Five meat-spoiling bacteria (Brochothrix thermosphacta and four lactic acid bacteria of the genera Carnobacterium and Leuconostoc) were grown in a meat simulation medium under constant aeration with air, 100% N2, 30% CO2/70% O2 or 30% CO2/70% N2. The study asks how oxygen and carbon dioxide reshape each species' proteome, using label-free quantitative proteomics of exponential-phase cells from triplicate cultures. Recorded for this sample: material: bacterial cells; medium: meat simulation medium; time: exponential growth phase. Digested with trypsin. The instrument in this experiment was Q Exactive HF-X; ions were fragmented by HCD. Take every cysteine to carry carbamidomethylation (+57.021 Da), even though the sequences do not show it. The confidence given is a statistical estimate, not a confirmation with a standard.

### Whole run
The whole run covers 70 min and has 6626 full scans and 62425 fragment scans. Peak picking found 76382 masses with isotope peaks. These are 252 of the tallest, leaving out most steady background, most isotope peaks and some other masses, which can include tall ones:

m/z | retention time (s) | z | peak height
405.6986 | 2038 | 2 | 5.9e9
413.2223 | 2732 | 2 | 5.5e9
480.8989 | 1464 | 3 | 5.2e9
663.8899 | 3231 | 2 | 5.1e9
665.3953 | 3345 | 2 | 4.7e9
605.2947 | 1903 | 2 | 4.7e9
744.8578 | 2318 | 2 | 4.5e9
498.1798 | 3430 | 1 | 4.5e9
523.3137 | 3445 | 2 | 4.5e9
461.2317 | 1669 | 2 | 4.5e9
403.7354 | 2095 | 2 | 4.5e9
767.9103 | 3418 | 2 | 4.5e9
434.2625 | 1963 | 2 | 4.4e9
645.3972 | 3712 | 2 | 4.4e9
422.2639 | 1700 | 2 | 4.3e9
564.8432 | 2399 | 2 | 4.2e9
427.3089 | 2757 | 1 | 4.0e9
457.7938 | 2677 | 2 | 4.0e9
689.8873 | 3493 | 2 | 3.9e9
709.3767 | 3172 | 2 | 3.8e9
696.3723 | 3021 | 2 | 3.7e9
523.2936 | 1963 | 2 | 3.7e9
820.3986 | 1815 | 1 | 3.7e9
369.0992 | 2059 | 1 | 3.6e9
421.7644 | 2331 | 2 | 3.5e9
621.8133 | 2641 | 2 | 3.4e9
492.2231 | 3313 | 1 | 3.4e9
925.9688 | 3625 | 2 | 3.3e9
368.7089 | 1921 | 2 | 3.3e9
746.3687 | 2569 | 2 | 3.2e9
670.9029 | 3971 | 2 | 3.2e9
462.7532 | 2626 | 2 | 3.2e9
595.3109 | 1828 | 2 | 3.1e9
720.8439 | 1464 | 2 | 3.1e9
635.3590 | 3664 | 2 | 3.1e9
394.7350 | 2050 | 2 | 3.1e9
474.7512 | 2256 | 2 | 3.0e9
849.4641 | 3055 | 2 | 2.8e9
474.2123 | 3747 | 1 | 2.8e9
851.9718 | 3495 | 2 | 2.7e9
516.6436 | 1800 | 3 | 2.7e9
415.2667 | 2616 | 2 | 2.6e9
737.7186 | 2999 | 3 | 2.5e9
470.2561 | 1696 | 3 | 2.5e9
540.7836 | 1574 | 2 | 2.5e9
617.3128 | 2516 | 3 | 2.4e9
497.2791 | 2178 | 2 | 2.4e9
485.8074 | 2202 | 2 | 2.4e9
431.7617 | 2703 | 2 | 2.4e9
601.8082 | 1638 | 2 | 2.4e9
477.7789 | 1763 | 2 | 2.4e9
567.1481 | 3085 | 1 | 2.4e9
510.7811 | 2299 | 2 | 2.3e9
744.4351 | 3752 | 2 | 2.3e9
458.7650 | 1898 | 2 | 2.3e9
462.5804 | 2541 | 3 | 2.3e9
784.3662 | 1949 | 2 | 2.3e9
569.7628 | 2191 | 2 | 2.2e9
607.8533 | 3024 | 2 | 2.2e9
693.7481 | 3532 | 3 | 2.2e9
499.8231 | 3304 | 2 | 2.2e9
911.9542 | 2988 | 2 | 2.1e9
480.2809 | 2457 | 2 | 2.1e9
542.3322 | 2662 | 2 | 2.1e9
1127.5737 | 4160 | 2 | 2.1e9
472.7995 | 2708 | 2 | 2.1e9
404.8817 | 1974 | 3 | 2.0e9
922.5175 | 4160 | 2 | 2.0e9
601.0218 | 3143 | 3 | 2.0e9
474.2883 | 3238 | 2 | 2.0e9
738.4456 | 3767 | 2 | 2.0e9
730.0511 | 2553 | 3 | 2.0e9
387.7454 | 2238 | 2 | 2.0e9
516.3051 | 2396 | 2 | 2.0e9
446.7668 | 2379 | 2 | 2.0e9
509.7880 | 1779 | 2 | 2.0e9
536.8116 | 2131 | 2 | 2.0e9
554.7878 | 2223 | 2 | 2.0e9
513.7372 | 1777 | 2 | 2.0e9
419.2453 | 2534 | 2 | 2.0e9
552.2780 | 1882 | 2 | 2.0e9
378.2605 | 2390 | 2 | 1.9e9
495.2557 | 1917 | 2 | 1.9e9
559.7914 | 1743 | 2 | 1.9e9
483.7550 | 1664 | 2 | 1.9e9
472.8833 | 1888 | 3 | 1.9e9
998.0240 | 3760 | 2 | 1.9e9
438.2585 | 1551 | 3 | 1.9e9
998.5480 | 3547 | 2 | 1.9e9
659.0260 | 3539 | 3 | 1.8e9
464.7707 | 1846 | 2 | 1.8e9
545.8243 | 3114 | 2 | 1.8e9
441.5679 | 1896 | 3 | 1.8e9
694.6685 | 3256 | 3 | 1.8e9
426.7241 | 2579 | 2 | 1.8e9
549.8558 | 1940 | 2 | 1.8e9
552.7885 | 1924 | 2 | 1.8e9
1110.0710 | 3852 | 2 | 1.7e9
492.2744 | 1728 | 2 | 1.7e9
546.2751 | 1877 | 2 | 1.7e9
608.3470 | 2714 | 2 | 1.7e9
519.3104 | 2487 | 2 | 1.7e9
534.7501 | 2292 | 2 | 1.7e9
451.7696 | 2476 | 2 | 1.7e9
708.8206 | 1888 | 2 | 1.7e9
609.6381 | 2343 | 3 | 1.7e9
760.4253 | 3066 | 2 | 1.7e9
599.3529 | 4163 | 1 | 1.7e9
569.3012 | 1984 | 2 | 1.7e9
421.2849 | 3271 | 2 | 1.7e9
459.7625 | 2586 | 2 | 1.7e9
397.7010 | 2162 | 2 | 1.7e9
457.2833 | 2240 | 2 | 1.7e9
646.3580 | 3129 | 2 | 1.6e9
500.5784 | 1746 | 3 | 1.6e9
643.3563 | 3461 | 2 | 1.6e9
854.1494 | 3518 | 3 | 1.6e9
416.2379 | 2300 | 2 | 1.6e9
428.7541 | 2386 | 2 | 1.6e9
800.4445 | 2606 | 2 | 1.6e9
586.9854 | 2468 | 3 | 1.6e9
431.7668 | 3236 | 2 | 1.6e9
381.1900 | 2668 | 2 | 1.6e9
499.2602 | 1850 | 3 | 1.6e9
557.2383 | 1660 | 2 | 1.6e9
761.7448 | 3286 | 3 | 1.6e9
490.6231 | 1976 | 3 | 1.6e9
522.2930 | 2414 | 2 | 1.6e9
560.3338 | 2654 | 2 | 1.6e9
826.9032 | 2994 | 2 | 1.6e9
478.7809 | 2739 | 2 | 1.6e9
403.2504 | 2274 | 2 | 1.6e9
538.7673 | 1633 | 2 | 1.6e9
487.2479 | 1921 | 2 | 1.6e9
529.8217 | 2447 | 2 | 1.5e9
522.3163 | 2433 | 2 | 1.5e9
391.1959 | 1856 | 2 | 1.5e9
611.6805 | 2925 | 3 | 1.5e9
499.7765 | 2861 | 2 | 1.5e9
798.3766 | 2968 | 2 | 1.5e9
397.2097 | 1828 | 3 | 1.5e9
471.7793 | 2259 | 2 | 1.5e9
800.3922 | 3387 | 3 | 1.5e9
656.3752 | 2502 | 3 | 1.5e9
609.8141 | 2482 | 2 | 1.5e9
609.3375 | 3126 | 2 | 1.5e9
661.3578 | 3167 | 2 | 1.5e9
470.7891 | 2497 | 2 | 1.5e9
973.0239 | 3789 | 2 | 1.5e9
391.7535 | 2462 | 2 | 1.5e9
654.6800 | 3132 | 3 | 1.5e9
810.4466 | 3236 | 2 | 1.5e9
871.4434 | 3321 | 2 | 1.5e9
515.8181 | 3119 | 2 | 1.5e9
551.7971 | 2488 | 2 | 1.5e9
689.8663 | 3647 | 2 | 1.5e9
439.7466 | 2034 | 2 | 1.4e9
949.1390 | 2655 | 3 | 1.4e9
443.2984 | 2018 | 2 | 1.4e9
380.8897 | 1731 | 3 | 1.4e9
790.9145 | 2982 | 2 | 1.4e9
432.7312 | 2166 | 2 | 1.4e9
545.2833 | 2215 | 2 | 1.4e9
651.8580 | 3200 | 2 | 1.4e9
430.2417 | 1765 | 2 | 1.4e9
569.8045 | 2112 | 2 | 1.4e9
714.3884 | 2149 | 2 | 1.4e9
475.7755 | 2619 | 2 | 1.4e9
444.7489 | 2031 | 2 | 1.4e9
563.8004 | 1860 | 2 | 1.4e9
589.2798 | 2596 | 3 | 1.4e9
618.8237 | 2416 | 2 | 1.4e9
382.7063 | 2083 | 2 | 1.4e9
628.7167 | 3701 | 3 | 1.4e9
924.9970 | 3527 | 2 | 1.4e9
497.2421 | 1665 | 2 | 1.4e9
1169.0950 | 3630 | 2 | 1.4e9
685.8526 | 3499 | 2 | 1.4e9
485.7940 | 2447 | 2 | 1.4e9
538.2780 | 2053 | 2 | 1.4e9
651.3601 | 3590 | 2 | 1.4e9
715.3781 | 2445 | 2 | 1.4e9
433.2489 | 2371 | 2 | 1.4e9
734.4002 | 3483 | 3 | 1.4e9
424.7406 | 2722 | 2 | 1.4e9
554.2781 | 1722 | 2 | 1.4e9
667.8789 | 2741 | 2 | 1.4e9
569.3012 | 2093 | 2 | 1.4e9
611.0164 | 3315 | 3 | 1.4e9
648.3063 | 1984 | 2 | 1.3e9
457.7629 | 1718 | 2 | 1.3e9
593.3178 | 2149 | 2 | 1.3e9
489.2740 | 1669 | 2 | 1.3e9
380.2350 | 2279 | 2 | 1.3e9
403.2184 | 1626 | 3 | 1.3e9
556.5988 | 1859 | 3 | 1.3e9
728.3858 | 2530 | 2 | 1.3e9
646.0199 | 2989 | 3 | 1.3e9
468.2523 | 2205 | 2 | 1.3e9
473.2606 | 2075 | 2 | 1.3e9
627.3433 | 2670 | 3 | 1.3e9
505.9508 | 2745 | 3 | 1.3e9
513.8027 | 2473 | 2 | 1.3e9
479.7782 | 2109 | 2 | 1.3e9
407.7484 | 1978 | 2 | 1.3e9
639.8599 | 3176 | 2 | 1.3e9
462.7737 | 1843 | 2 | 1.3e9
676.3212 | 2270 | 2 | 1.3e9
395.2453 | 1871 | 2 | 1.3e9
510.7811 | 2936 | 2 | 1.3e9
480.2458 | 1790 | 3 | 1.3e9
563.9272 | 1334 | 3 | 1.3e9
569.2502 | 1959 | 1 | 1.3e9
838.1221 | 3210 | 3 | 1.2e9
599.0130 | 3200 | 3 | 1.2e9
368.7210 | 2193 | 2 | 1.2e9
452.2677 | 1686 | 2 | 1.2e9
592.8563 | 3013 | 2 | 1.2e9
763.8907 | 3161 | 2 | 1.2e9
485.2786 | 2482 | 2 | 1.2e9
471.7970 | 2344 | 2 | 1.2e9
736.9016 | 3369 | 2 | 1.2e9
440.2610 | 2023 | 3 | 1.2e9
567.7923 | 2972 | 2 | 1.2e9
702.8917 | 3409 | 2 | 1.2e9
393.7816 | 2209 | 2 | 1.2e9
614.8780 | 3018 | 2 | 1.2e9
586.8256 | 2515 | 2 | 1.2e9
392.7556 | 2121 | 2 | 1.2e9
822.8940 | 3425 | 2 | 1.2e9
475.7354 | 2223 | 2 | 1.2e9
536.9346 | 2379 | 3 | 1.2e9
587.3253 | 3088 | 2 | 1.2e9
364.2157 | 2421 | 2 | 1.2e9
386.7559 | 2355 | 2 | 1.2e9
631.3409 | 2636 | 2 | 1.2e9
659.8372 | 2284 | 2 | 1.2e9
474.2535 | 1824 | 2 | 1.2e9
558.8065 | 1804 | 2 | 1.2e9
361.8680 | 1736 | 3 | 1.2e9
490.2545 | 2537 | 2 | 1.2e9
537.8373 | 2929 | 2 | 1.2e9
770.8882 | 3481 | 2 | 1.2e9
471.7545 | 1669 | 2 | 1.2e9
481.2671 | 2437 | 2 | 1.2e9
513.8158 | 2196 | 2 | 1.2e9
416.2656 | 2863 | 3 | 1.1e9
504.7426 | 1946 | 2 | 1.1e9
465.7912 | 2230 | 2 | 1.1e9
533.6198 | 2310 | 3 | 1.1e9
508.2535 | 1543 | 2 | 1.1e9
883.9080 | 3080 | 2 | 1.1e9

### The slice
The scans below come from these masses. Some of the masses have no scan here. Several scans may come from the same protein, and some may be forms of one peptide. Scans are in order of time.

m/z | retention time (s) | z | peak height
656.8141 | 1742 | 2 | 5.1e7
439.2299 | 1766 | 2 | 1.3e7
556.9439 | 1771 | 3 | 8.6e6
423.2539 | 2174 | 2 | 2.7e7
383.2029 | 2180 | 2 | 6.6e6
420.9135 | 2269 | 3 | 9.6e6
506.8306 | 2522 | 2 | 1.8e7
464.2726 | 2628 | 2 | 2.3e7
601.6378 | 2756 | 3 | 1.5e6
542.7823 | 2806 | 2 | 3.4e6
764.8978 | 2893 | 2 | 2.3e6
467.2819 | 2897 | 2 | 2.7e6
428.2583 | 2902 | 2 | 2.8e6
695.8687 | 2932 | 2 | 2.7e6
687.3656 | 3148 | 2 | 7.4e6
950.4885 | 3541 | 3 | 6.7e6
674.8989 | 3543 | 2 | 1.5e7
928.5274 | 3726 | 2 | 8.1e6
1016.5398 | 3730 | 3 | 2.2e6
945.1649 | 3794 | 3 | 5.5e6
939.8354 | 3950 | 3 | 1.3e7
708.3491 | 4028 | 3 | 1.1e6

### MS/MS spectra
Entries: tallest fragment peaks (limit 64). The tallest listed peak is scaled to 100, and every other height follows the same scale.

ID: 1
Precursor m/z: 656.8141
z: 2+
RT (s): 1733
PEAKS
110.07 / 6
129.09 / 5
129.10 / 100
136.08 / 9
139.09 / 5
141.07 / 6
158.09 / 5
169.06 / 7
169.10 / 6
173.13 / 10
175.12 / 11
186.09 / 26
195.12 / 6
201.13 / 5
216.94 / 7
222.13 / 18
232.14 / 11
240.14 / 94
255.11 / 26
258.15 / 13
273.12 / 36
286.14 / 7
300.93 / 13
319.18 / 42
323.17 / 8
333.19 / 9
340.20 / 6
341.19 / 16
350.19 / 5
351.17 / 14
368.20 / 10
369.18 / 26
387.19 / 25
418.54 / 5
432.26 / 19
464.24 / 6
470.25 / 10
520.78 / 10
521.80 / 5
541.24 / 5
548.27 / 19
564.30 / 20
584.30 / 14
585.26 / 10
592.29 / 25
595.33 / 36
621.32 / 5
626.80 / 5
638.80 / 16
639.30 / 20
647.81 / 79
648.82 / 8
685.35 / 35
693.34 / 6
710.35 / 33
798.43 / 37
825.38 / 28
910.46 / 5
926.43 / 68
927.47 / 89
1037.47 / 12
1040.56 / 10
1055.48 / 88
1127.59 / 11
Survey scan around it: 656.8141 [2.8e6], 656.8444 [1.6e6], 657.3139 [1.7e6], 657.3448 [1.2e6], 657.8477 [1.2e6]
Top hit: EKETDDYISGR (confidence 0.99)
From: Phosphate ABC transporter ATP-binding protein PstB (pstB, A0AAW9K905)
Assigned peaks: 175.12 [y1], 232.14 [y2], 319.18 [y3], 432.26 [y4], 595.33 [y5], 710.35 [y6], 825.38 [y7], 926.43 [y8], 1055.48 [y9], 592.29 [y10(2+)], 258.15 [b2], 387.19 [b3], 541.24 [b9(2+)], 158.09 [y1-NH3], 1037.47 [y9-H2O], 240.14 [b2-H2O], 369.18 [b3-H2O], 585.26 [b5-H2O], 647.81 [precursor-H2O(2+)], 173.13 [int(IS-CO)], 201.13 [int(IS)], 136.08 [imm(Y)]
Probably mixed in: ANSIEITNHGTR, charge 2, m/z 656.84; its peaks: 186.09 [b2], 273.12 [b3], 333.19 [y3], 470.25 [y4], 584.30 [y5], 685.35 [y6], 798.43 [y7], 1040.56 [y9]

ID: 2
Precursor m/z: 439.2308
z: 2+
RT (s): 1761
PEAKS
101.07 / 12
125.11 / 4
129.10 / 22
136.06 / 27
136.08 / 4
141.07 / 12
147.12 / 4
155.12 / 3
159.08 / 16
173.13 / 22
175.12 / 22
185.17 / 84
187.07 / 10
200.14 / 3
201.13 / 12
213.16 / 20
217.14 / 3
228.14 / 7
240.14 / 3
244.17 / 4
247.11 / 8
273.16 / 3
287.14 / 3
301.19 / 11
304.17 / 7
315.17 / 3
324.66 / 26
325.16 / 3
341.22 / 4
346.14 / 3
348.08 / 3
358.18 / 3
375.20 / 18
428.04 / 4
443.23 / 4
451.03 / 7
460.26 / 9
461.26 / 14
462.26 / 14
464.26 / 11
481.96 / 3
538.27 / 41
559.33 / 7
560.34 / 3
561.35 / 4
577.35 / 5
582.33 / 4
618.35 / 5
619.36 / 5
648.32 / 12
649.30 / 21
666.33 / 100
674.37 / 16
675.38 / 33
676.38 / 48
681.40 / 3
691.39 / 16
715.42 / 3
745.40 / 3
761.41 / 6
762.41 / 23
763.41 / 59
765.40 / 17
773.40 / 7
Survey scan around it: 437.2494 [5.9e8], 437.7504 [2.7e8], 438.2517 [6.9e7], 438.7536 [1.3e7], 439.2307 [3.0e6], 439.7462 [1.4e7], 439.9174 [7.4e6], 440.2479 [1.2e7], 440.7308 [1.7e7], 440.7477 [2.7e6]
Top hit: GENIYGPK (confidence 0.90)
From: Phosphate ABC transporter ATP-binding protein PstB (pstB, A0AAW9K905)
Assigned peaks: 147.12 [y1], 244.17 [y2], 301.19 [y3], 464.26 [y4], 577.35 [y5], 691.39 [y6], 187.07 [b2], 129.10 [y1-H2O], 159.08 [a2], 136.08 [imm(Y)]

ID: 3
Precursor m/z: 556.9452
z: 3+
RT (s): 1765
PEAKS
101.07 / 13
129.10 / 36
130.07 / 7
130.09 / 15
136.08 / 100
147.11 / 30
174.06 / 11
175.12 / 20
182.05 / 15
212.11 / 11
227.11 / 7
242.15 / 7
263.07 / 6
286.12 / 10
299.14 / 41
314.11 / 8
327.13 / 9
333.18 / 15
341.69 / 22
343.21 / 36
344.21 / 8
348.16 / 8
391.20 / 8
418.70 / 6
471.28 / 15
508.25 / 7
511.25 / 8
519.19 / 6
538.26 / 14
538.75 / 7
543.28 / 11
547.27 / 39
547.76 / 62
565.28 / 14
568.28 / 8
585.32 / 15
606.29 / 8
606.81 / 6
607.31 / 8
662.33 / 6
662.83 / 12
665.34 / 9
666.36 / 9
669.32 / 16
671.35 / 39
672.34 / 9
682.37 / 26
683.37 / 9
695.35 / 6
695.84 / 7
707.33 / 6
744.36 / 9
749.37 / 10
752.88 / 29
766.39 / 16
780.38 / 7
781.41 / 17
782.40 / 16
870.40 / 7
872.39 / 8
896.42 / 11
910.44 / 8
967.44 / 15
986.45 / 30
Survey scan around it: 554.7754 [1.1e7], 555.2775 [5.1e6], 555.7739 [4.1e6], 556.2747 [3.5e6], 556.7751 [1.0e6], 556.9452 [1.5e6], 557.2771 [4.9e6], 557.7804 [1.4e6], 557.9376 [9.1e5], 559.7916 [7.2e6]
Top hit: YYERPYNPNQPAR picked at isotope +1 (confidence 0.99)
From: Phage tail tip lysozyme (RAK27_08505, A0AAW9JQF9)
Assigned peaks: 175.12 [y1], 343.21 [y3], 471.28 [y4], 585.32 [y5], 682.37 [y6], 341.69 [y6(2+)], 671.35 [y11(2+)], 752.88 [y12(2+)], 986.45 [b7], 665.34 [y6-NH3], 333.18 [y6-NH3(2+)], 662.83 [y11-NH3(2+)], 744.36 [y12-NH3(2+)], 299.14 [a2], 212.11 [int(NP)], 101.07 [imm(Q)], 136.08 [imm(Y)]

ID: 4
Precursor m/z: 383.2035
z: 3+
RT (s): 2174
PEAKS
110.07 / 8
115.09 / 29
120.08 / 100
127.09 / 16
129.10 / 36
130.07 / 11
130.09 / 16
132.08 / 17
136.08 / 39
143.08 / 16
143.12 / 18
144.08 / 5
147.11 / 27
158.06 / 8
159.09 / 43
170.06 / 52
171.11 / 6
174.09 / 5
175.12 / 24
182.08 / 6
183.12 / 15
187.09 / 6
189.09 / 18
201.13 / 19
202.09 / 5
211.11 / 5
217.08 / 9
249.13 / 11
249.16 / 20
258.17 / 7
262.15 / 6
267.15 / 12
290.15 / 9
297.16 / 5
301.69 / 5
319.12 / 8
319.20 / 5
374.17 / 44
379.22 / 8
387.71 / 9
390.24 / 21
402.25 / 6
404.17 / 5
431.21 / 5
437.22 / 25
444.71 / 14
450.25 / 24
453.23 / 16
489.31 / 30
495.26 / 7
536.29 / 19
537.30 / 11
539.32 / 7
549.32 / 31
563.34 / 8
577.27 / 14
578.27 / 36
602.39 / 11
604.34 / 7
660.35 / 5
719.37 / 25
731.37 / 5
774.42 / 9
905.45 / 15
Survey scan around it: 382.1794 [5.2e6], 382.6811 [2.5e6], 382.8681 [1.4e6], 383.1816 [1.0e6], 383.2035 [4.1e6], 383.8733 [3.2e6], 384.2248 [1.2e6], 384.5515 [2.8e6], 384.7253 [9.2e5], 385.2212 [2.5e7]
Top hit: AAVWDDVKDK picked at isotope +1 (confidence 0.99)
From: Phosphate ABC transporter ATP-binding protein PstB (pstB, A0AAW9K905)
Assigned peaks: 147.11 [y1], 262.15 [y2], 390.24 [y3], 489.31 [y4], 604.34 [y5], 719.37 [y6], 905.45 [y7], 453.23 [y7(2+)], 143.08 [b2], 129.10 [y1-H2O], 130.09 [y1-NH3], 444.71 [y7-NH3(2+)], 115.09 [a2], 159.09 [imm(W)]

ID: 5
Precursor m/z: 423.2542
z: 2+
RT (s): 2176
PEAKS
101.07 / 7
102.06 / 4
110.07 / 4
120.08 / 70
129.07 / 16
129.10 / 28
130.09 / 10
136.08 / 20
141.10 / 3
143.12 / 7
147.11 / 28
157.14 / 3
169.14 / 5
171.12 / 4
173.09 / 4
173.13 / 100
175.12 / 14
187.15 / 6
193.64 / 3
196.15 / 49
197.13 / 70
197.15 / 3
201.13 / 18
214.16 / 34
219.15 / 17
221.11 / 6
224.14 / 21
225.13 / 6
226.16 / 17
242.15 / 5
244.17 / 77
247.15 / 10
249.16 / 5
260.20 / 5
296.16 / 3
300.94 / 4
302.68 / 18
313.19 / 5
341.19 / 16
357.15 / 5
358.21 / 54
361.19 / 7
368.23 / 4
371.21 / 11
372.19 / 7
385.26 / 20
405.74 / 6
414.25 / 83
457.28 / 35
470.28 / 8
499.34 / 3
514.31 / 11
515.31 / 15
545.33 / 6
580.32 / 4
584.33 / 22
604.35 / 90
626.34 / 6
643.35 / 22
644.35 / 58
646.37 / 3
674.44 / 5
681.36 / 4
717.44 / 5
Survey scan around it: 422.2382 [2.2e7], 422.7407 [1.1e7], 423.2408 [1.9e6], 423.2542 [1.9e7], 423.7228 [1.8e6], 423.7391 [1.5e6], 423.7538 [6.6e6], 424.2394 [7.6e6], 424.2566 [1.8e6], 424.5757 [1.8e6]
Top hit: QIFVNPK (confidence 0.99)
From: Phosphate ABC transporter ATP-binding protein PstB (pstB, A0AAW9K905)
Assigned peaks: 147.11 [y1], 244.17 [y2], 358.21 [y3], 457.28 [y4], 604.35 [y5], 302.68 [y5(2+)], 717.44 [y6], 242.15 [b2], 129.10 [y1-H2O], 130.09 [y1-NH3], 226.16 [y2-H2O], 341.19 [y3-NH3], 224.14 [b2-H2O], 225.13 [b2-NH3], 371.21 [b3-H2O], 372.19 [b3-NH3], 470.28 [b4-H2O], 584.33 [b5-H2O], 101.07 [a1], 214.16 [a2], 414.25 [precursor-H2O(2+)], 219.15 [int(FV-CO)], 247.15 [int(FV)], 361.19 [int(FVN)], 120.08 [imm(F)]

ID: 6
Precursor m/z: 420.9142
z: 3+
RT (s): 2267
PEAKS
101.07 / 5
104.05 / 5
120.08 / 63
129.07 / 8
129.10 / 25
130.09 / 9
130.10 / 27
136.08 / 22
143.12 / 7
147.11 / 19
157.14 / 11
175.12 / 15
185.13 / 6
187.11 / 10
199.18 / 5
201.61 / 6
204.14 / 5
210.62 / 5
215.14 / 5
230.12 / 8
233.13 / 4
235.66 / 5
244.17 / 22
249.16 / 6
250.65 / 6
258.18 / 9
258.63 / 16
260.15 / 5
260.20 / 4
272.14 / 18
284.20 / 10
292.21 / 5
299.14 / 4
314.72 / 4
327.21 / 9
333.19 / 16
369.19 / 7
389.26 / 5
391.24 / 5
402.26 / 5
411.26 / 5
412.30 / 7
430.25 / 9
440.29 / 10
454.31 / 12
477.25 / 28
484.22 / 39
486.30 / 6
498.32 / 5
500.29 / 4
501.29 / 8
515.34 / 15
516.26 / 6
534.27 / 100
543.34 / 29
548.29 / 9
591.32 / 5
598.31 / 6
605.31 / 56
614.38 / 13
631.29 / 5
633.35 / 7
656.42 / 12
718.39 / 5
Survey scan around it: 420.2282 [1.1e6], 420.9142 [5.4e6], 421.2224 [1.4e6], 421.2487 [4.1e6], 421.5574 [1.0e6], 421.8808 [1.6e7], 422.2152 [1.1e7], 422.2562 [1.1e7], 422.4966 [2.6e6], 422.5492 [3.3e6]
Top hit: MKGIILAGGSGTR (confidence 0.99)
From: Glucose-1-phosphate thymidylyltransferase (rfbA, A0A2R7ZXY9)
Assigned peaks: 175.12 [y1], 333.19 [y3], 210.62 [y4(2+)], 477.25 [y5], 534.27 [y6], 605.31 [y7], 718.39 [y8], 501.29 [y11(2+)], 260.15 [b2], 430.25 [b4], 543.34 [b5], 656.42 [b6], 201.61 [y4-H2O(2+)], 230.12 [y5-H2O(2+)], 516.26 [y6-H2O], 258.63 [y6-H2O(2+)], 402.26 [a4], 515.34 [a5], 284.20 [int(GII)], 412.30 [int(KGII)], 104.05 [imm(M)]
Probably mixed in: RDPDFNQFPK, charge 3, m/z 421.88; its peaks: 147.11 [y1], 244.17 [y2], 272.14 [b2], 369.19 [b3], 391.24 [y3], 484.22 [b4], 631.29 [b5], 633.35 [y5]

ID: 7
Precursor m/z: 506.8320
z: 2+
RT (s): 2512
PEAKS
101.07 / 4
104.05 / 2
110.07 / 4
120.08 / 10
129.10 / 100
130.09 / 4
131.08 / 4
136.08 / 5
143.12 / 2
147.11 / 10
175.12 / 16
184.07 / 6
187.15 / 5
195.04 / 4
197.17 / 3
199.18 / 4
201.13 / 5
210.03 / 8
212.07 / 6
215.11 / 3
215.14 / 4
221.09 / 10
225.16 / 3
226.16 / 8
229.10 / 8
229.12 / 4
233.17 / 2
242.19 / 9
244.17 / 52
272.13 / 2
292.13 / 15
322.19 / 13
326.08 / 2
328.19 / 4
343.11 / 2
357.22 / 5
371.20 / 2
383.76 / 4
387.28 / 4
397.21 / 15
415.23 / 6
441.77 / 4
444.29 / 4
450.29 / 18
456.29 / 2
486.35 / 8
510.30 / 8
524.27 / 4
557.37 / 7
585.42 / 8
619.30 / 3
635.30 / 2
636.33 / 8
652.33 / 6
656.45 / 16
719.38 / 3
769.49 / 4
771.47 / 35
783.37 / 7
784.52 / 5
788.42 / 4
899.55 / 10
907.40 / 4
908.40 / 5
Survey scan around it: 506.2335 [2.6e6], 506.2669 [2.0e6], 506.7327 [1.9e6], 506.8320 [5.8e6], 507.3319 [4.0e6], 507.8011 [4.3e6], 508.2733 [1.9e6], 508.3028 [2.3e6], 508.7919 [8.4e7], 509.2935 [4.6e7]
Top hit: LKDVLSIPK (confidence 0.99)
From: Phage tail tip lysozyme (RAK27_08505, A0AAW9JQF9)
Assigned peaks: 147.11 [y1], 244.17 [y2], 444.29 [y4], 557.37 [y5], 656.45 [y6], 771.47 [y7], 450.29 [y8(2+)], 242.19 [b2], 357.22 [b3], 456.29 [b4], 769.49 [b7], 129.10 [y1-H2O], 130.09 [y1-NH3], 226.16 [y2-H2O], 441.77 [y8-NH3(2+)], 225.16 [b2-NH3], 328.19 [int(DVL)], 415.23 [int(DVLS)]
Probably mixed in: IDQAVVIVR, charge 2, m/z 506.82; its peaks: 175.12 [y1], 229.12 [b2], 387.28 [y3], 486.35 [y4], 585.42 [y5], 784.52 [y7]

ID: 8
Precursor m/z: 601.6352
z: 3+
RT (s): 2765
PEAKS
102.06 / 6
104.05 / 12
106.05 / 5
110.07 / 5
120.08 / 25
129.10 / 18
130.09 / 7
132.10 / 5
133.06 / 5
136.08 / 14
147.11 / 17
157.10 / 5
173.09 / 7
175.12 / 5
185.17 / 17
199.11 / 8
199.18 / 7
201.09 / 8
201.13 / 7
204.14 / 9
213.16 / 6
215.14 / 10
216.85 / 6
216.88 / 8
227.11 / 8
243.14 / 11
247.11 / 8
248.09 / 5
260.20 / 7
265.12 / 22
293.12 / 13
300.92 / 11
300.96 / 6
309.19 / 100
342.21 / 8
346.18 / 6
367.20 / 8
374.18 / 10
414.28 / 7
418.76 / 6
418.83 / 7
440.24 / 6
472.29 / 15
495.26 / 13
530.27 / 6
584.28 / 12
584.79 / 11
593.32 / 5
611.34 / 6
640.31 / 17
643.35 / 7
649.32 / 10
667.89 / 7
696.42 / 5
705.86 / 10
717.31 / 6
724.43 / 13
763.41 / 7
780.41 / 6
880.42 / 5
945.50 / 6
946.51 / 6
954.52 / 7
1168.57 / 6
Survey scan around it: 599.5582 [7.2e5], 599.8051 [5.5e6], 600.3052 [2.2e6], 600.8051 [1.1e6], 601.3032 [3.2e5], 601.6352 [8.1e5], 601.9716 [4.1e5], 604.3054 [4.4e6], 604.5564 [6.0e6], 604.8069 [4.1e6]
Top hit: EYVIESSDVHLYYGK picked at isotope +1 (confidence 0.99)
From: Phosphate ABC transporter ATP-binding protein PstB (pstB, A0AAW9K905)
Assigned peaks: 147.11 [y1], 204.14 [y2], 367.20 [y3], 530.27 [y4], 643.35 [y5], 780.41 [y6], 440.24 [y7(2+)], 1168.57 [y10], 584.79 [y10(2+)], 649.32 [y11(2+)], 705.86 [y12(2+)], 293.12 [b2], 129.10 [y1-H2O], 130.09 [y1-NH3], 640.31 [y11-H2O(2+)], 374.18 [b3-H2O], 102.06 [a1], 265.12 [a2], 342.21 [int(VIE)], 110.07 [imm(H)], 136.08 [imm(Y)]

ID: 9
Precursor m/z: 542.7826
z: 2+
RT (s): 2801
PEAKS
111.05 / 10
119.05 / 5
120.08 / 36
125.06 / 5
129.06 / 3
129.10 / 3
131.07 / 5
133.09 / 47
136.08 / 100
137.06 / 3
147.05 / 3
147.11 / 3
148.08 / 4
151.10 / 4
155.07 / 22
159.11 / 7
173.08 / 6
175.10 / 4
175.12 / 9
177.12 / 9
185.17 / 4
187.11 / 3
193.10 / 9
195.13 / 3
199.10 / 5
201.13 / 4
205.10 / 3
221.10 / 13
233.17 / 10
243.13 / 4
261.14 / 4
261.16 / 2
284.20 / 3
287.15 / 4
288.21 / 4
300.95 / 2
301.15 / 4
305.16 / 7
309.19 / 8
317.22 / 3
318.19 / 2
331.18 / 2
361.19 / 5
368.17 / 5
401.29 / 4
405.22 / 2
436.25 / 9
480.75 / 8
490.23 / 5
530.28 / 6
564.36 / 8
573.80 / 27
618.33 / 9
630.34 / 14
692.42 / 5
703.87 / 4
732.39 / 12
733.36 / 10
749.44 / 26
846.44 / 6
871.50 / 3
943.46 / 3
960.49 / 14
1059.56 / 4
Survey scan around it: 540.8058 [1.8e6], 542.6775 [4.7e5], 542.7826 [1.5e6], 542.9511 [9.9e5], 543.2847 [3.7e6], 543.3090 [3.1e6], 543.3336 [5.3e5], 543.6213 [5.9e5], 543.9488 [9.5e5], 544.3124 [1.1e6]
Top hit: N(deam)GYGQYLLR (confidence 0.90)
From: Glucose-1-phosphate thymidylyltransferase (rfbA, A0A2R7ZXY9)
Assigned peaks: 175.12 [y1], 288.21 [y2], 401.29 [y3], 564.36 [y4], 692.42 [y5], 749.44 [y6], 405.22 [int(QYL)], 136.08 [imm(Y)]

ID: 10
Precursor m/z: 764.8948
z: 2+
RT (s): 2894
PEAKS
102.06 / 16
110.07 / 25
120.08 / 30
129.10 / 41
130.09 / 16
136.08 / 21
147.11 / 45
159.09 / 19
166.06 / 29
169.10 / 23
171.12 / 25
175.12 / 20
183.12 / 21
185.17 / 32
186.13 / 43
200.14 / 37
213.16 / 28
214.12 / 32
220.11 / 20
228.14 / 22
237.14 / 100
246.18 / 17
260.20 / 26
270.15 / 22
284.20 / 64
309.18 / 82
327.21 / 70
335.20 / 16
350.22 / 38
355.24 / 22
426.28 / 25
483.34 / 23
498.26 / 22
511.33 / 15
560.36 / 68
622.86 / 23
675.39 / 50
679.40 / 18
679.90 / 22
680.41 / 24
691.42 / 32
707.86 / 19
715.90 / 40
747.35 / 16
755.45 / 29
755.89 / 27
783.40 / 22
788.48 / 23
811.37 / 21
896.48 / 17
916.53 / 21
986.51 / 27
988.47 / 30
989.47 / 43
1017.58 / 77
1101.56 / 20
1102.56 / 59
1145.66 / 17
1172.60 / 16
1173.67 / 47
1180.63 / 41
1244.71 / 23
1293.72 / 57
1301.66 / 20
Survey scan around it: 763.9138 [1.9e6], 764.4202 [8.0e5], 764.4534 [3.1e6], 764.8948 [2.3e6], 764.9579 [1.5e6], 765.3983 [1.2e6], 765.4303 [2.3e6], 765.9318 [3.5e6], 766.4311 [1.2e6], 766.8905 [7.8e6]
Top hit: QVESVNNLFYTSK (confidence 0.90)
From: NADH oxidase (RAK27_09260, A0AAW9JQ96)
Assigned peaks: 147.11 [y1], 335.20 [y3], 498.26 [y4], 986.51 [y8], 1172.60 [y10], 1301.66 [y11], 228.14 [b2], 129.10 [y1-H2O], 130.09 [y1-NH3], 200.14 [a2], 755.89 [precursor-H2O(2+)], 102.06 [imm(E)], 120.08 [imm(F)], 136.08 [imm(Y)]
Probably mixed in: VHLGNLLGTSYEVK, charge 2, m/z 765.43; its peaks: 237.14 [b2], 246.18 [y2], 350.22 [b3], 783.40 [y7], 896.48 [y8], 1180.63 [y11], 1293.72 [y12]

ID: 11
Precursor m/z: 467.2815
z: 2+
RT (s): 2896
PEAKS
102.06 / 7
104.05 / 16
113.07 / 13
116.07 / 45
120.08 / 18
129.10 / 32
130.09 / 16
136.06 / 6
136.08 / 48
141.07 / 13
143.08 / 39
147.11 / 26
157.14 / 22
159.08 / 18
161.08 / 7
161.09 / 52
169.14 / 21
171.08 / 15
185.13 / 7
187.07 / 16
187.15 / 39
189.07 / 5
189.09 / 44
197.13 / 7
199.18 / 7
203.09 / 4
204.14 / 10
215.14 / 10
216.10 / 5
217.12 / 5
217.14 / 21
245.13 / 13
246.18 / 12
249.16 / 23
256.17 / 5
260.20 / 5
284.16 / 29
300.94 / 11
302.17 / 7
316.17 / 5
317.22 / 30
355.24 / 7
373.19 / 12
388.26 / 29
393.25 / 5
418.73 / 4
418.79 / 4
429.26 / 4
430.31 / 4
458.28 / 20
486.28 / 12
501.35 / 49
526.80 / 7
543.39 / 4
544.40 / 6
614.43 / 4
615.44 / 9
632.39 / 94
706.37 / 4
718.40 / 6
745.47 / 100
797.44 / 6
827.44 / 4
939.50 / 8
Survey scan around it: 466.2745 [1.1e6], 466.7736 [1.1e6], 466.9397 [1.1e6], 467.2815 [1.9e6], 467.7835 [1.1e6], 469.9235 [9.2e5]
Top hit: STLMLAGIK (confidence 0.99)
From: Glucose-1-phosphate thymidylyltransferase (rfbA, A0A2R7ZXY9)
Assigned peaks: 147.11 [y1], 260.20 [y2], 317.22 [y3], 388.26 [y4], 501.35 [y5], 632.39 [y6], 745.47 [y7], 189.09 [b2], 302.17 [b3], 129.10 [y1-H2O], 130.09 [y1-NH3], 171.08 [b2-H2O], 284.16 [b3-H2O], 161.09 [a2], 458.28 [precursor-H2O(2+)], 157.14 [int(LA-CO)], 185.13 [int(LA)], 187.15 [int(TL-CO)], 197.13 [int(TL-H2O)], 215.14 [int(TL)], 217.14 [int(LM-CO)], 245.13 [int(LM)], 316.17 [int(MLA)], 355.24 [int(LAGI)], 373.19 [int(MLAG)], 104.05 [imm(M)]

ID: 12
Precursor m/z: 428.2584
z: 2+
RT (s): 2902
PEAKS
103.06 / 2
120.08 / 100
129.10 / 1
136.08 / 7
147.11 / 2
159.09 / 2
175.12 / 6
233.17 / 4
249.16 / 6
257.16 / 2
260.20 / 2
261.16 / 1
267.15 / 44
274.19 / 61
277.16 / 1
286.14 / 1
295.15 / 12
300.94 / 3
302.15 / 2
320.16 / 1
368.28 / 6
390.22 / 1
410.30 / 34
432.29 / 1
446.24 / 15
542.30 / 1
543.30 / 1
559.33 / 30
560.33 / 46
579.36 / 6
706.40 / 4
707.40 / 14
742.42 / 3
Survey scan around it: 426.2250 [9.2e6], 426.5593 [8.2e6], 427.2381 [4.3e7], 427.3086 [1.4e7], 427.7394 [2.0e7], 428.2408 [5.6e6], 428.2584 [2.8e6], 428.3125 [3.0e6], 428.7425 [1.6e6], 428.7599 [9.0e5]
Top hit: LYFTALK (confidence 0.98)
From: Transport permease protein (RAK27_17605, A0AAW9JUF4)
Assigned peaks: 147.11 [y1], 260.20 [y2], 432.29 [y4], 579.36 [y5], 742.42 [y6], 277.16 [b2], 129.10 [y1-H2O], 249.16 [a2], 302.15 [int(FTA-H2O)], 320.16 [int(FTA)], 120.08 [imm(F)], 136.08 [imm(Y)]

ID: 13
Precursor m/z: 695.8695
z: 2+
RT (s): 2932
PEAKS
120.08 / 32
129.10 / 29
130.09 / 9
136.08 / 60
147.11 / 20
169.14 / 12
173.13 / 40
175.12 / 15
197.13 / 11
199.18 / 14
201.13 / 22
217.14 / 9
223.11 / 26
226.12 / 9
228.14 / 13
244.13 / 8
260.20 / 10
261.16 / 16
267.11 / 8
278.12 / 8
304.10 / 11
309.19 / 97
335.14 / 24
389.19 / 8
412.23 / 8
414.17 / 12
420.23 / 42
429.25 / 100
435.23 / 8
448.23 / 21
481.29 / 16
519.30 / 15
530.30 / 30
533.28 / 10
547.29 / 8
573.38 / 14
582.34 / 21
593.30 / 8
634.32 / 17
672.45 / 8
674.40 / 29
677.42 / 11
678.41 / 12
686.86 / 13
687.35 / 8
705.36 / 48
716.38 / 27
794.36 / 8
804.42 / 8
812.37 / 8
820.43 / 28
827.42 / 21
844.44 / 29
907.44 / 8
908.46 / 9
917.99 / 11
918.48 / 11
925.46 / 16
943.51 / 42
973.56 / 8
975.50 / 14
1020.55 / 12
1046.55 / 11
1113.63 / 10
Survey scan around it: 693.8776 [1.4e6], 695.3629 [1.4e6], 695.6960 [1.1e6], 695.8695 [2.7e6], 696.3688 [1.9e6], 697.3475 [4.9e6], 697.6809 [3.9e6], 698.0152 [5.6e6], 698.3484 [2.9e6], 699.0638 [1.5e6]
Top hit: GGYGLVQWTPANK (confidence 0.99)
From: Phage tail tip lysozyme (RAK27_08505, A0AAW9JQF9)
Assigned peaks: 147.11 [y1], 261.16 [y2], 429.25 [y4], 530.30 [y5], 716.38 [y6], 844.44 [y7], 943.51 [y8], 1113.63 [y10], 278.12 [b3], 335.14 [b4], 448.23 [b5], 547.29 [b6], 129.10 [y1-H2O], 130.09 [y1-NH3], 244.13 [y2-NH3], 412.23 [y4-NH3], 827.42 [y7-NH3], 420.23 [a5], 519.30 [a6], 686.86 [precursor-H2O(2+)], 687.35 [precursor-NH3(2+)], 136.08 [imm(Y)]

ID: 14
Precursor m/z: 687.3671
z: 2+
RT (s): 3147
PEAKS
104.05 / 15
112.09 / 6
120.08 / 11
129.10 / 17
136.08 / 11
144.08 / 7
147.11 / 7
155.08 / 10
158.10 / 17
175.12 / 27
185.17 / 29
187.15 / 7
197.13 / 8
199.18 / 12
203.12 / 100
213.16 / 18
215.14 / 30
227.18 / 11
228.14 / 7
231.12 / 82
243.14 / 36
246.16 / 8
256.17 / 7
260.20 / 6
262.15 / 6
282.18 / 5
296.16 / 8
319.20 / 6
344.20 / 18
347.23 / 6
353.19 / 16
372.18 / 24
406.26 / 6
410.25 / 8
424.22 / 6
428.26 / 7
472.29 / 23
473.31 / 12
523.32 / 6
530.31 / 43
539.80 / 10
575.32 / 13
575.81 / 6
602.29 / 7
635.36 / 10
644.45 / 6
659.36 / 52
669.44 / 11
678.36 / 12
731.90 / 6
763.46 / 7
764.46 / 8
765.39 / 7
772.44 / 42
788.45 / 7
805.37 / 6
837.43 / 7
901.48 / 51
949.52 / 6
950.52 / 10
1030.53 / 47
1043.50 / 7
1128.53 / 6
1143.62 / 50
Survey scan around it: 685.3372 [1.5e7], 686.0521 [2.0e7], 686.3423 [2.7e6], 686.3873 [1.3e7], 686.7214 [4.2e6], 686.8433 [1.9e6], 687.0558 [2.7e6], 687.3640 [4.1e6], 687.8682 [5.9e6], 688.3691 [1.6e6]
Top hit: MVLEEIEGNIAR (confidence 0.99)
From: DUF3006 domain-containing protein (RAK27_07525, A0AAW9JSB1)
Assigned peaks: 175.12 [y1], 246.16 [y2], 530.31 [y5], 659.36 [y6], 772.44 [y7], 901.48 [y8], 1030.53 [y9], 1143.62 [y10], 231.12 [b2], 344.20 [b3], 602.29 [b5], 203.12 [a2], 678.36 [precursor-H2O(2+)], 185.17 [int(VL-CO)], 213.16 [int(VL)], 215.14 [int(LE-CO)], 228.14 [int(NI)], 243.14 [int(LE)], 372.18 [int(LEE)], 104.05 [imm(M)], 112.09 [imm(R-NH3)]

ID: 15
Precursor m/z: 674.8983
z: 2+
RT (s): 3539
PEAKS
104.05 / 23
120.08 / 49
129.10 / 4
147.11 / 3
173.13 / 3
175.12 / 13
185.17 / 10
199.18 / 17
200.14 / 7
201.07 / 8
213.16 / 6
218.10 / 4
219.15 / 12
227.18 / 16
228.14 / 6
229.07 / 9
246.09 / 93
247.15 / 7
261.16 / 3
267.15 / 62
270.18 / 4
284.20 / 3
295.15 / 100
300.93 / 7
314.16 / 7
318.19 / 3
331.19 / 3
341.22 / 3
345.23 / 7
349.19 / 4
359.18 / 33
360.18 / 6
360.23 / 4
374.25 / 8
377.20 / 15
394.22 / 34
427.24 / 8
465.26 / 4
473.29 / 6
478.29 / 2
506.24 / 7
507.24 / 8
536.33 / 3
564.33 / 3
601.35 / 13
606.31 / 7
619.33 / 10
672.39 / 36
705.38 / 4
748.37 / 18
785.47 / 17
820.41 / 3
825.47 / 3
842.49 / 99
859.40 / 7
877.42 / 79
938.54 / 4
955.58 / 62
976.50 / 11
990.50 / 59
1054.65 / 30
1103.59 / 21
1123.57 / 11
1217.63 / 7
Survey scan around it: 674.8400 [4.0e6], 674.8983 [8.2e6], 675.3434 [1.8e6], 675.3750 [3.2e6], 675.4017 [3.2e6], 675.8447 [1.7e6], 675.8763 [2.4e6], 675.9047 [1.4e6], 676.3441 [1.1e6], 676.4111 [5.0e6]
Top hit: FFVLGLAQQGLR (confidence 0.99)
From: YggT family protein (RAK27_15940, A0AAW9JWY4)
Assigned peaks: 175.12 [y1], 345.23 [y3], 473.29 [y4], 601.35 [y5], 672.39 [y6], 785.47 [y7], 842.49 [y8], 955.58 [y9], 478.29 [y9(2+)], 1054.65 [y10], 295.15 [b2], 394.22 [b3], 564.33 [b5], 825.47 [y8-NH3], 267.15 [a2], 536.33 [a5], 185.17 [int(VL-CO)], 213.16 [int(VL)], 219.15 [int(FV-CO)], 247.15 [int(FV)], 270.18 [int(VLG)], 284.20 [int(LGL)], 360.23 [int(FVL)], 120.08 [imm(F)]

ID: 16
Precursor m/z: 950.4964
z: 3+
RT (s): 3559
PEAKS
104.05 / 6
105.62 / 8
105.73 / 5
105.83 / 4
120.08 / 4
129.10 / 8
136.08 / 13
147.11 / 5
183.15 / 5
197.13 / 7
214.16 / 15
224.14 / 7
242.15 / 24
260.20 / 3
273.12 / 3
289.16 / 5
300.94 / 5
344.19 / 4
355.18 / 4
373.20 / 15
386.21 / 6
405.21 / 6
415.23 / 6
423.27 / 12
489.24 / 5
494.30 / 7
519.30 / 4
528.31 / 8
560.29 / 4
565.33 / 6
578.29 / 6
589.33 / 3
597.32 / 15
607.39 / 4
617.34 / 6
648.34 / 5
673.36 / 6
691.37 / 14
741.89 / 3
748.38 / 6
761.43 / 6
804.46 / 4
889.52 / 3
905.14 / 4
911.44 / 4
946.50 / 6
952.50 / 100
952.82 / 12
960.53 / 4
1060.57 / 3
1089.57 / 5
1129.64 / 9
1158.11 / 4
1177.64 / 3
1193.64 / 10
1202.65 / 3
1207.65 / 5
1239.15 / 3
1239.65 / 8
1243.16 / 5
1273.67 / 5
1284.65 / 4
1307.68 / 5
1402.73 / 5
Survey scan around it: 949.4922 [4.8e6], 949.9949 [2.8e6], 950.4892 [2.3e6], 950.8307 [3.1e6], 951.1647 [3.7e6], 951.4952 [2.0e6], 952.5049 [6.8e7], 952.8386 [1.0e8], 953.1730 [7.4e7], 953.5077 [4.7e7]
Top hit: QLMPIYDKPMIYYPM(ox)STLM(ox)LAGIK (confidence 0.50)
From: Glucose-1-phosphate thymidylyltransferase (rfbA, A0A2R7ZXY9), if the peptide is right
Assigned peaks: 147.11 [y1], 260.20 [y2], 1193.64 [y11], 597.32 [y11(2+)], 1239.15 [y21(2+)], 242.15 [b2], 373.20 [b3], 129.10 [y1-H2O], 1129.64 [y11-CH4SO], 224.14 [b2-H2O], 355.18 [b3-H2O], 565.33 [b5-H2O], 214.16 [a2], 489.24 [int(PIYD)], 617.34 [int(PIYDK)], 104.05 [imm(M)], 136.08 [imm(Y)], 1239.65 [y21(2+) isotope]
Probably mixed in: ASNLIEALESQNLISGNK, charge 2, m/z 951.02; its peaks: 273.12 [b3], 386.21 [b4], 405.21 [y4], 960.53 [y9], 1089.57 [y10], 1202.65 [y11], 1402.73 [y13]

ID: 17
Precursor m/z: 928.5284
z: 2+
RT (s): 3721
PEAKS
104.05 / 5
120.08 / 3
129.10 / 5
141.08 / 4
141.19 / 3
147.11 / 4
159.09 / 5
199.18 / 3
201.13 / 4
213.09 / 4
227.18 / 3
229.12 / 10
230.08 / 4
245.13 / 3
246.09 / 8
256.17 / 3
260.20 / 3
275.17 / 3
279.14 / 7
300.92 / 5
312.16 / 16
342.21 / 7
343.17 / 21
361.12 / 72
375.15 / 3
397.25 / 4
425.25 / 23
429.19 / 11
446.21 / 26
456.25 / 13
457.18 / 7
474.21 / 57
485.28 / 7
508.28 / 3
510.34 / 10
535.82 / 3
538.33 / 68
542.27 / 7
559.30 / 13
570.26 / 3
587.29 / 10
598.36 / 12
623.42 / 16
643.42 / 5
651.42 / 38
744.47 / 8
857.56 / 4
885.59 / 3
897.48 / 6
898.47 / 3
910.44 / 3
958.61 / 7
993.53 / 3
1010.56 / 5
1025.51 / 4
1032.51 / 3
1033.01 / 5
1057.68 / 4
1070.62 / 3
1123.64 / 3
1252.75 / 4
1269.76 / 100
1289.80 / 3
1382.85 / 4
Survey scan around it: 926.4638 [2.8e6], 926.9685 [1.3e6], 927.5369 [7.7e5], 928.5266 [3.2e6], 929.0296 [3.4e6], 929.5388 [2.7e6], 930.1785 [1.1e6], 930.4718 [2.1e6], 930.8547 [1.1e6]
Top hit: MNDLIPDVTITGNVLLK (confidence 0.99)
From: Phosphate ABC transporter ATP-binding protein PstB (pstB, A0AAW9K905)
Assigned peaks: 147.11 [y1], 260.20 [y2], 643.42 [y6], 744.47 [y7], 857.56 [y8], 958.61 [y9], 1057.68 [y10], 1269.76 [y12], 1382.85 [y13], 246.09 [b2], 361.12 [b3], 474.21 [b4], 587.29 [b5], 129.10 [y1-H2O], 1252.75 [y12-NH3], 457.18 [b4-NH3], 570.26 [b5-NH3], 446.21 [a4], 559.30 [a5], 199.18 [int(LI-CO)], 201.13 [int(VT)], 213.09 [int(PD)], 227.18 [int(LI)], 229.12 [int(DL)], 230.08 [int(ND)], 312.16 [int(PDV)], 342.21 [int(DLI)], 343.17 [int(NDL)], 425.25 [int(IPDV)], 456.25 [int(NDLI)], 104.05 [imm(M)]

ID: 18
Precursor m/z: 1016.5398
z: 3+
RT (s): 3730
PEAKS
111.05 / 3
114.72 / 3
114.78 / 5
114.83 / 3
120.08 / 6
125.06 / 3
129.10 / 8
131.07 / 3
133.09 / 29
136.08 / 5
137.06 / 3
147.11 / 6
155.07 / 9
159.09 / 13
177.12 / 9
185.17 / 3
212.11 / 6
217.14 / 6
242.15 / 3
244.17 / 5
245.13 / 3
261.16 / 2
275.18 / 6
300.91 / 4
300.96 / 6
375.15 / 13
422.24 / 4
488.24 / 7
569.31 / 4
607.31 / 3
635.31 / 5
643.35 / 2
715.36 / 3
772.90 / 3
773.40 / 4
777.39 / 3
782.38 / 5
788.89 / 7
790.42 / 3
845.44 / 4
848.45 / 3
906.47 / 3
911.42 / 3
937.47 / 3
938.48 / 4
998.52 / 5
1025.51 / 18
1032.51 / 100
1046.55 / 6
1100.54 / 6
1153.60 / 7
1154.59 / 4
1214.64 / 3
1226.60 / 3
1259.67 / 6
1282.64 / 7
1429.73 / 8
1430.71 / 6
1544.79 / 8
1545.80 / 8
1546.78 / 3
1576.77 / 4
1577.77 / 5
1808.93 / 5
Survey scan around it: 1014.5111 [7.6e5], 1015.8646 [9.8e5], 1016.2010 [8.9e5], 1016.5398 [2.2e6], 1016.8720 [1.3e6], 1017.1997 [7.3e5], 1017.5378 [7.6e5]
Top hit: KQVGMVFQQPNPFPFSIYDNVTYGLR picked at isotope +2 (confidence 0.70)
From: Phosphate ABC transporter ATP-binding protein PstB (pstB, A0AAW9K905), if the peptide is right
Assigned peaks: 937.47 [y8], 1100.54 [y9], 607.31 [y10(2+)], 1544.79 [y13], 772.90 [y13(2+)], 643.35 [b6], 790.42 [b7], 1046.55 [b9], 1282.64 [y11-H2O], 1429.73 [y12-H2O], 1430.71 [y12-NH3], 715.36 [y12-H2O(2+)], 773.40 [b7-NH3], 120.08 [imm(F)], 136.08 [imm(Y)], 938.48 [y8 isotope], 1545.80 [y13 isotope]

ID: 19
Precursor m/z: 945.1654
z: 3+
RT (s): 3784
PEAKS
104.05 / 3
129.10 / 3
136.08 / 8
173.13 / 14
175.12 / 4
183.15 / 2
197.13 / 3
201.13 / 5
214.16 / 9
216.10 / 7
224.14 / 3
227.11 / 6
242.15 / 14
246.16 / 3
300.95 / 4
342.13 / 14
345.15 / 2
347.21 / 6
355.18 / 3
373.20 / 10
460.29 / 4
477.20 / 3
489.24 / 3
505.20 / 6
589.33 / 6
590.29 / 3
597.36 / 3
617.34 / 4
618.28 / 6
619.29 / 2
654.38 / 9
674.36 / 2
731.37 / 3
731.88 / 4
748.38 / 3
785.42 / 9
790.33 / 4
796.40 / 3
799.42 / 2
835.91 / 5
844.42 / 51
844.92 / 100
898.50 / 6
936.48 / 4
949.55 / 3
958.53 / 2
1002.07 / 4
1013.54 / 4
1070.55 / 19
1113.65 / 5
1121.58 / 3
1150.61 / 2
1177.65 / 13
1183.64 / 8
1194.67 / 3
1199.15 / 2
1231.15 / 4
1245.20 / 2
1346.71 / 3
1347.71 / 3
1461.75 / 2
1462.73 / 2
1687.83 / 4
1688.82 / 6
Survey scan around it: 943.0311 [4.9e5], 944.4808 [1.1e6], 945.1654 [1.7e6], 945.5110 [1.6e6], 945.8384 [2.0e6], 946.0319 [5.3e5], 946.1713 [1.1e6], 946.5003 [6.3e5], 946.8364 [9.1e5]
Top hit: QLMPIYDKPMIYYPMSTLM(ox)LAGIK (confidence 0.55)
From: Glucose-1-phosphate thymidylyltransferase (rfbA, A0A2R7ZXY9), if the peptide is right
Assigned peaks: 949.55 [y9], 1177.65 [y11], 589.33 [y11(2+)], 1231.15 [y21(2+)], 242.15 [b2], 373.20 [b3], 129.10 [y1-H2O], 1113.65 [y11-CH4SO], 1199.15 [y21-CH4SO(2+)], 224.14 [b2-H2O], 355.18 [b3-H2O], 214.16 [a2], 104.05 [imm(M)], 136.08 [imm(Y)]

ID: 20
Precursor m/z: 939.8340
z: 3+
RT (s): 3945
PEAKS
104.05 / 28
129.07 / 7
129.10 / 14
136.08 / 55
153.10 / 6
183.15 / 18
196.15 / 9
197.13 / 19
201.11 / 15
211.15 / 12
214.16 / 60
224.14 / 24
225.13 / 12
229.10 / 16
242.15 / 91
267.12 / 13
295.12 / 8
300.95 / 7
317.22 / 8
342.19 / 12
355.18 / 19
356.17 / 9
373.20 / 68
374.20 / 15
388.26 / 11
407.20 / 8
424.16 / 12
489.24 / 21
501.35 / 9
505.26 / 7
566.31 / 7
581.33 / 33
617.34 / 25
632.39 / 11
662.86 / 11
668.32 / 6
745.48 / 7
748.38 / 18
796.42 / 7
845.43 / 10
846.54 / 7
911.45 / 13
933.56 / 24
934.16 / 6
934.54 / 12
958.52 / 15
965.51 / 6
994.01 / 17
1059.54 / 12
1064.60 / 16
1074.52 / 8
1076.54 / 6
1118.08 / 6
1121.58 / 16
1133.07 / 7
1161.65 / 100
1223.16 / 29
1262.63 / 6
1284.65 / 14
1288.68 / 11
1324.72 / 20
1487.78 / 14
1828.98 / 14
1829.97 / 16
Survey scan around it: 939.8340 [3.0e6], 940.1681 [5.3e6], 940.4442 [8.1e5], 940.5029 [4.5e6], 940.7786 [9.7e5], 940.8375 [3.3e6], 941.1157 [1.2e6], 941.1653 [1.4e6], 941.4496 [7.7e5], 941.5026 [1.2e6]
Against scan 11, the neutral mass is about 1883.93 Da heavier. The peaks in common include scan 11's y3, y4, y5, y6 and y7.
Top hit: QLMPIYDKPMIYYPMSTLMLAGIK (confidence 0.99)
From: Glucose-1-phosphate thymidylyltransferase (rfbA, A0A2R7ZXY9)
Assigned peaks: 317.22 [y3], 388.26 [y4], 501.35 [y5], 632.39 [y6], 745.48 [y7], 933.56 [y9], 1064.60 [y10], 1161.65 [y11], 581.33 [y11(2+)], 1324.72 [y12], 662.86 [y12(2+)], 1487.78 [y13], 1118.08 [y19(2+)], 1223.16 [y21(2+)], 1288.68 [y22(2+)], 242.15 [b2], 373.20 [b3], 129.10 [y1-H2O], 224.14 [b2-H2O], 225.13 [b2-NH3], 355.18 [b3-H2O], 356.17 [b3-NH3], 566.31 [b5-NH3], 214.16 [a2], 934.16 [precursor-NH3(3+)], 129.07 [int(AG)], 183.15 [int(PI-CO)], 201.11 [int(MP-CO)], 211.15 [int(PI)], 229.10 [int(MP)], 342.19 [int(LMP)], 407.20 [int(YDK)], 489.24 [int(PIYD)], 505.26 [int(MPIY)], 617.34 [int(PIYDK)], 668.32 [int(PMIYY)], 104.05 [imm(M)], 136.08 [imm(Y)]

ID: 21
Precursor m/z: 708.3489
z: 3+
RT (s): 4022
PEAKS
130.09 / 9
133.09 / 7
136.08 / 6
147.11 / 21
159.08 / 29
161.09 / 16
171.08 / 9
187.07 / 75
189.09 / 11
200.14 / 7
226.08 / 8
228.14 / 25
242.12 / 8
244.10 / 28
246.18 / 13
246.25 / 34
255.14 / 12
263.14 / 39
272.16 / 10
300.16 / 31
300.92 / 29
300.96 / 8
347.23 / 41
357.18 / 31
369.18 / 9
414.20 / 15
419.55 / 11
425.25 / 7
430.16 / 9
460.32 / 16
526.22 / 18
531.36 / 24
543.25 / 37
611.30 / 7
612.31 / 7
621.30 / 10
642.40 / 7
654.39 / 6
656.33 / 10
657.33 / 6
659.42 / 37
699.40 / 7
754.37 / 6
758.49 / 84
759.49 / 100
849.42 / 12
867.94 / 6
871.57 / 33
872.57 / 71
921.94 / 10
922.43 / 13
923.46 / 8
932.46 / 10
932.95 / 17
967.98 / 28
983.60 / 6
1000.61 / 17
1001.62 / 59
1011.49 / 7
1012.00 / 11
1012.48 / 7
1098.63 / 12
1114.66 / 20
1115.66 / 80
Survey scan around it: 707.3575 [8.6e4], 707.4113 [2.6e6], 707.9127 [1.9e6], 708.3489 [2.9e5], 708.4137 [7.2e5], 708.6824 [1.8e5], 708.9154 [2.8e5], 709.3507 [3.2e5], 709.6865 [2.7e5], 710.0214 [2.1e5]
Top hit: no reliable match

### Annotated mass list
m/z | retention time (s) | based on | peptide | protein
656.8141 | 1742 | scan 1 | EKETDDYISGR | pstB
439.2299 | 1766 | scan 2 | GENIYGPK | pstB
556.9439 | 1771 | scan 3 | YYERPYNPNQPAR picked at isotope +1 | Phage tail tip lysozyme (A0AAW9JQF9)
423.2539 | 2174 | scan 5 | QIFVNPK | pstB
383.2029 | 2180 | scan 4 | AAVWDDVKDK picked at isotope +1 | pstB
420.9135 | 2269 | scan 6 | MKGIILAGGSGTR | rfbA
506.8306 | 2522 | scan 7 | LKDVLSIPK | Phage tail tip lysozyme (A0AAW9JQF9)
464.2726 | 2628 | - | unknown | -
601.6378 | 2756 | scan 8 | EYVIESSDVHLYYGK picked at isotope +1 | pstB
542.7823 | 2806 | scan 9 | N(deam)GYGQYLLR | rfbA
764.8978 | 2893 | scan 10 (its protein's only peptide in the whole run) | QVESVNNLFYTSK | NADH oxidase (A0AAW9JQ96) (rests on one peptide)
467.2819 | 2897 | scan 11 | STLMLAGIK | rfbA
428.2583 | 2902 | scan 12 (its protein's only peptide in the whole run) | LYFTALK | Transport permease protein (A0AAW9JUF4) (rests on one peptide)
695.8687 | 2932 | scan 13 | GGYGLVQWTPANK | Phage tail tip lysozyme (A0AAW9JQF9)
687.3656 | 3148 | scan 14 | MVLEEIEGNIAR | DUF3006 domain-containing protein (A0AAW9JSB1)
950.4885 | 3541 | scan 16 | QLMPIYDKPMIYYPM(ox)STLM(ox)LAGIK (uncertain) | rfbA, if the peptide is right
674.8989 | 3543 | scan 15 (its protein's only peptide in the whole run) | FFVLGLAQQGLR | YggT family protein (A0AAW9JWY4) (rests on one peptide)
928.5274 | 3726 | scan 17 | MNDLIPDVTITGNVLLK | pstB
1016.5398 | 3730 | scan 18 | KQVGMVFQQPNPFPFSIYDNVTYGLR picked at isotope +2 (uncertain) | pstB, if the peptide is right
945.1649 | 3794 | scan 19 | QLMPIYDKPMIYYPMSTLM(ox)LAGIK (uncertain) | rfbA, if the peptide is right
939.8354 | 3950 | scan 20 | QLMPIYDKPMIYYPMSTLMLAGIK | rfbA
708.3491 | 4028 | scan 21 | unknown | -

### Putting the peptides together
- Scans 1, 2, 4, 5, 8 and 17: 6 peptides of Phosphate ABC transporter ATP-binding protein PstB (pstB, A0AAW9K905). These scans cover residues 5-19, 56-80, 134-143 and 235-252 of its 254 residues. Scan 18 may belong here too.
- Scans 3, 7 and 13: 3 peptides of Phage tail tip lysozyme (RAK27_08505, A0AAW9JQF9). These scans cover residues 53-65, 124-136 and 223-231 of its 233 residues.
- Scans 6, 9, 11 and 20: 4 peptides of Glucose-1-phosphate thymidylyltransferase (rfbA, A0A2R7ZXY9). These scans cover residues 1-13, 24-47 and 276-284 of its 290 residues. Scans 16 and 19 may belong here too.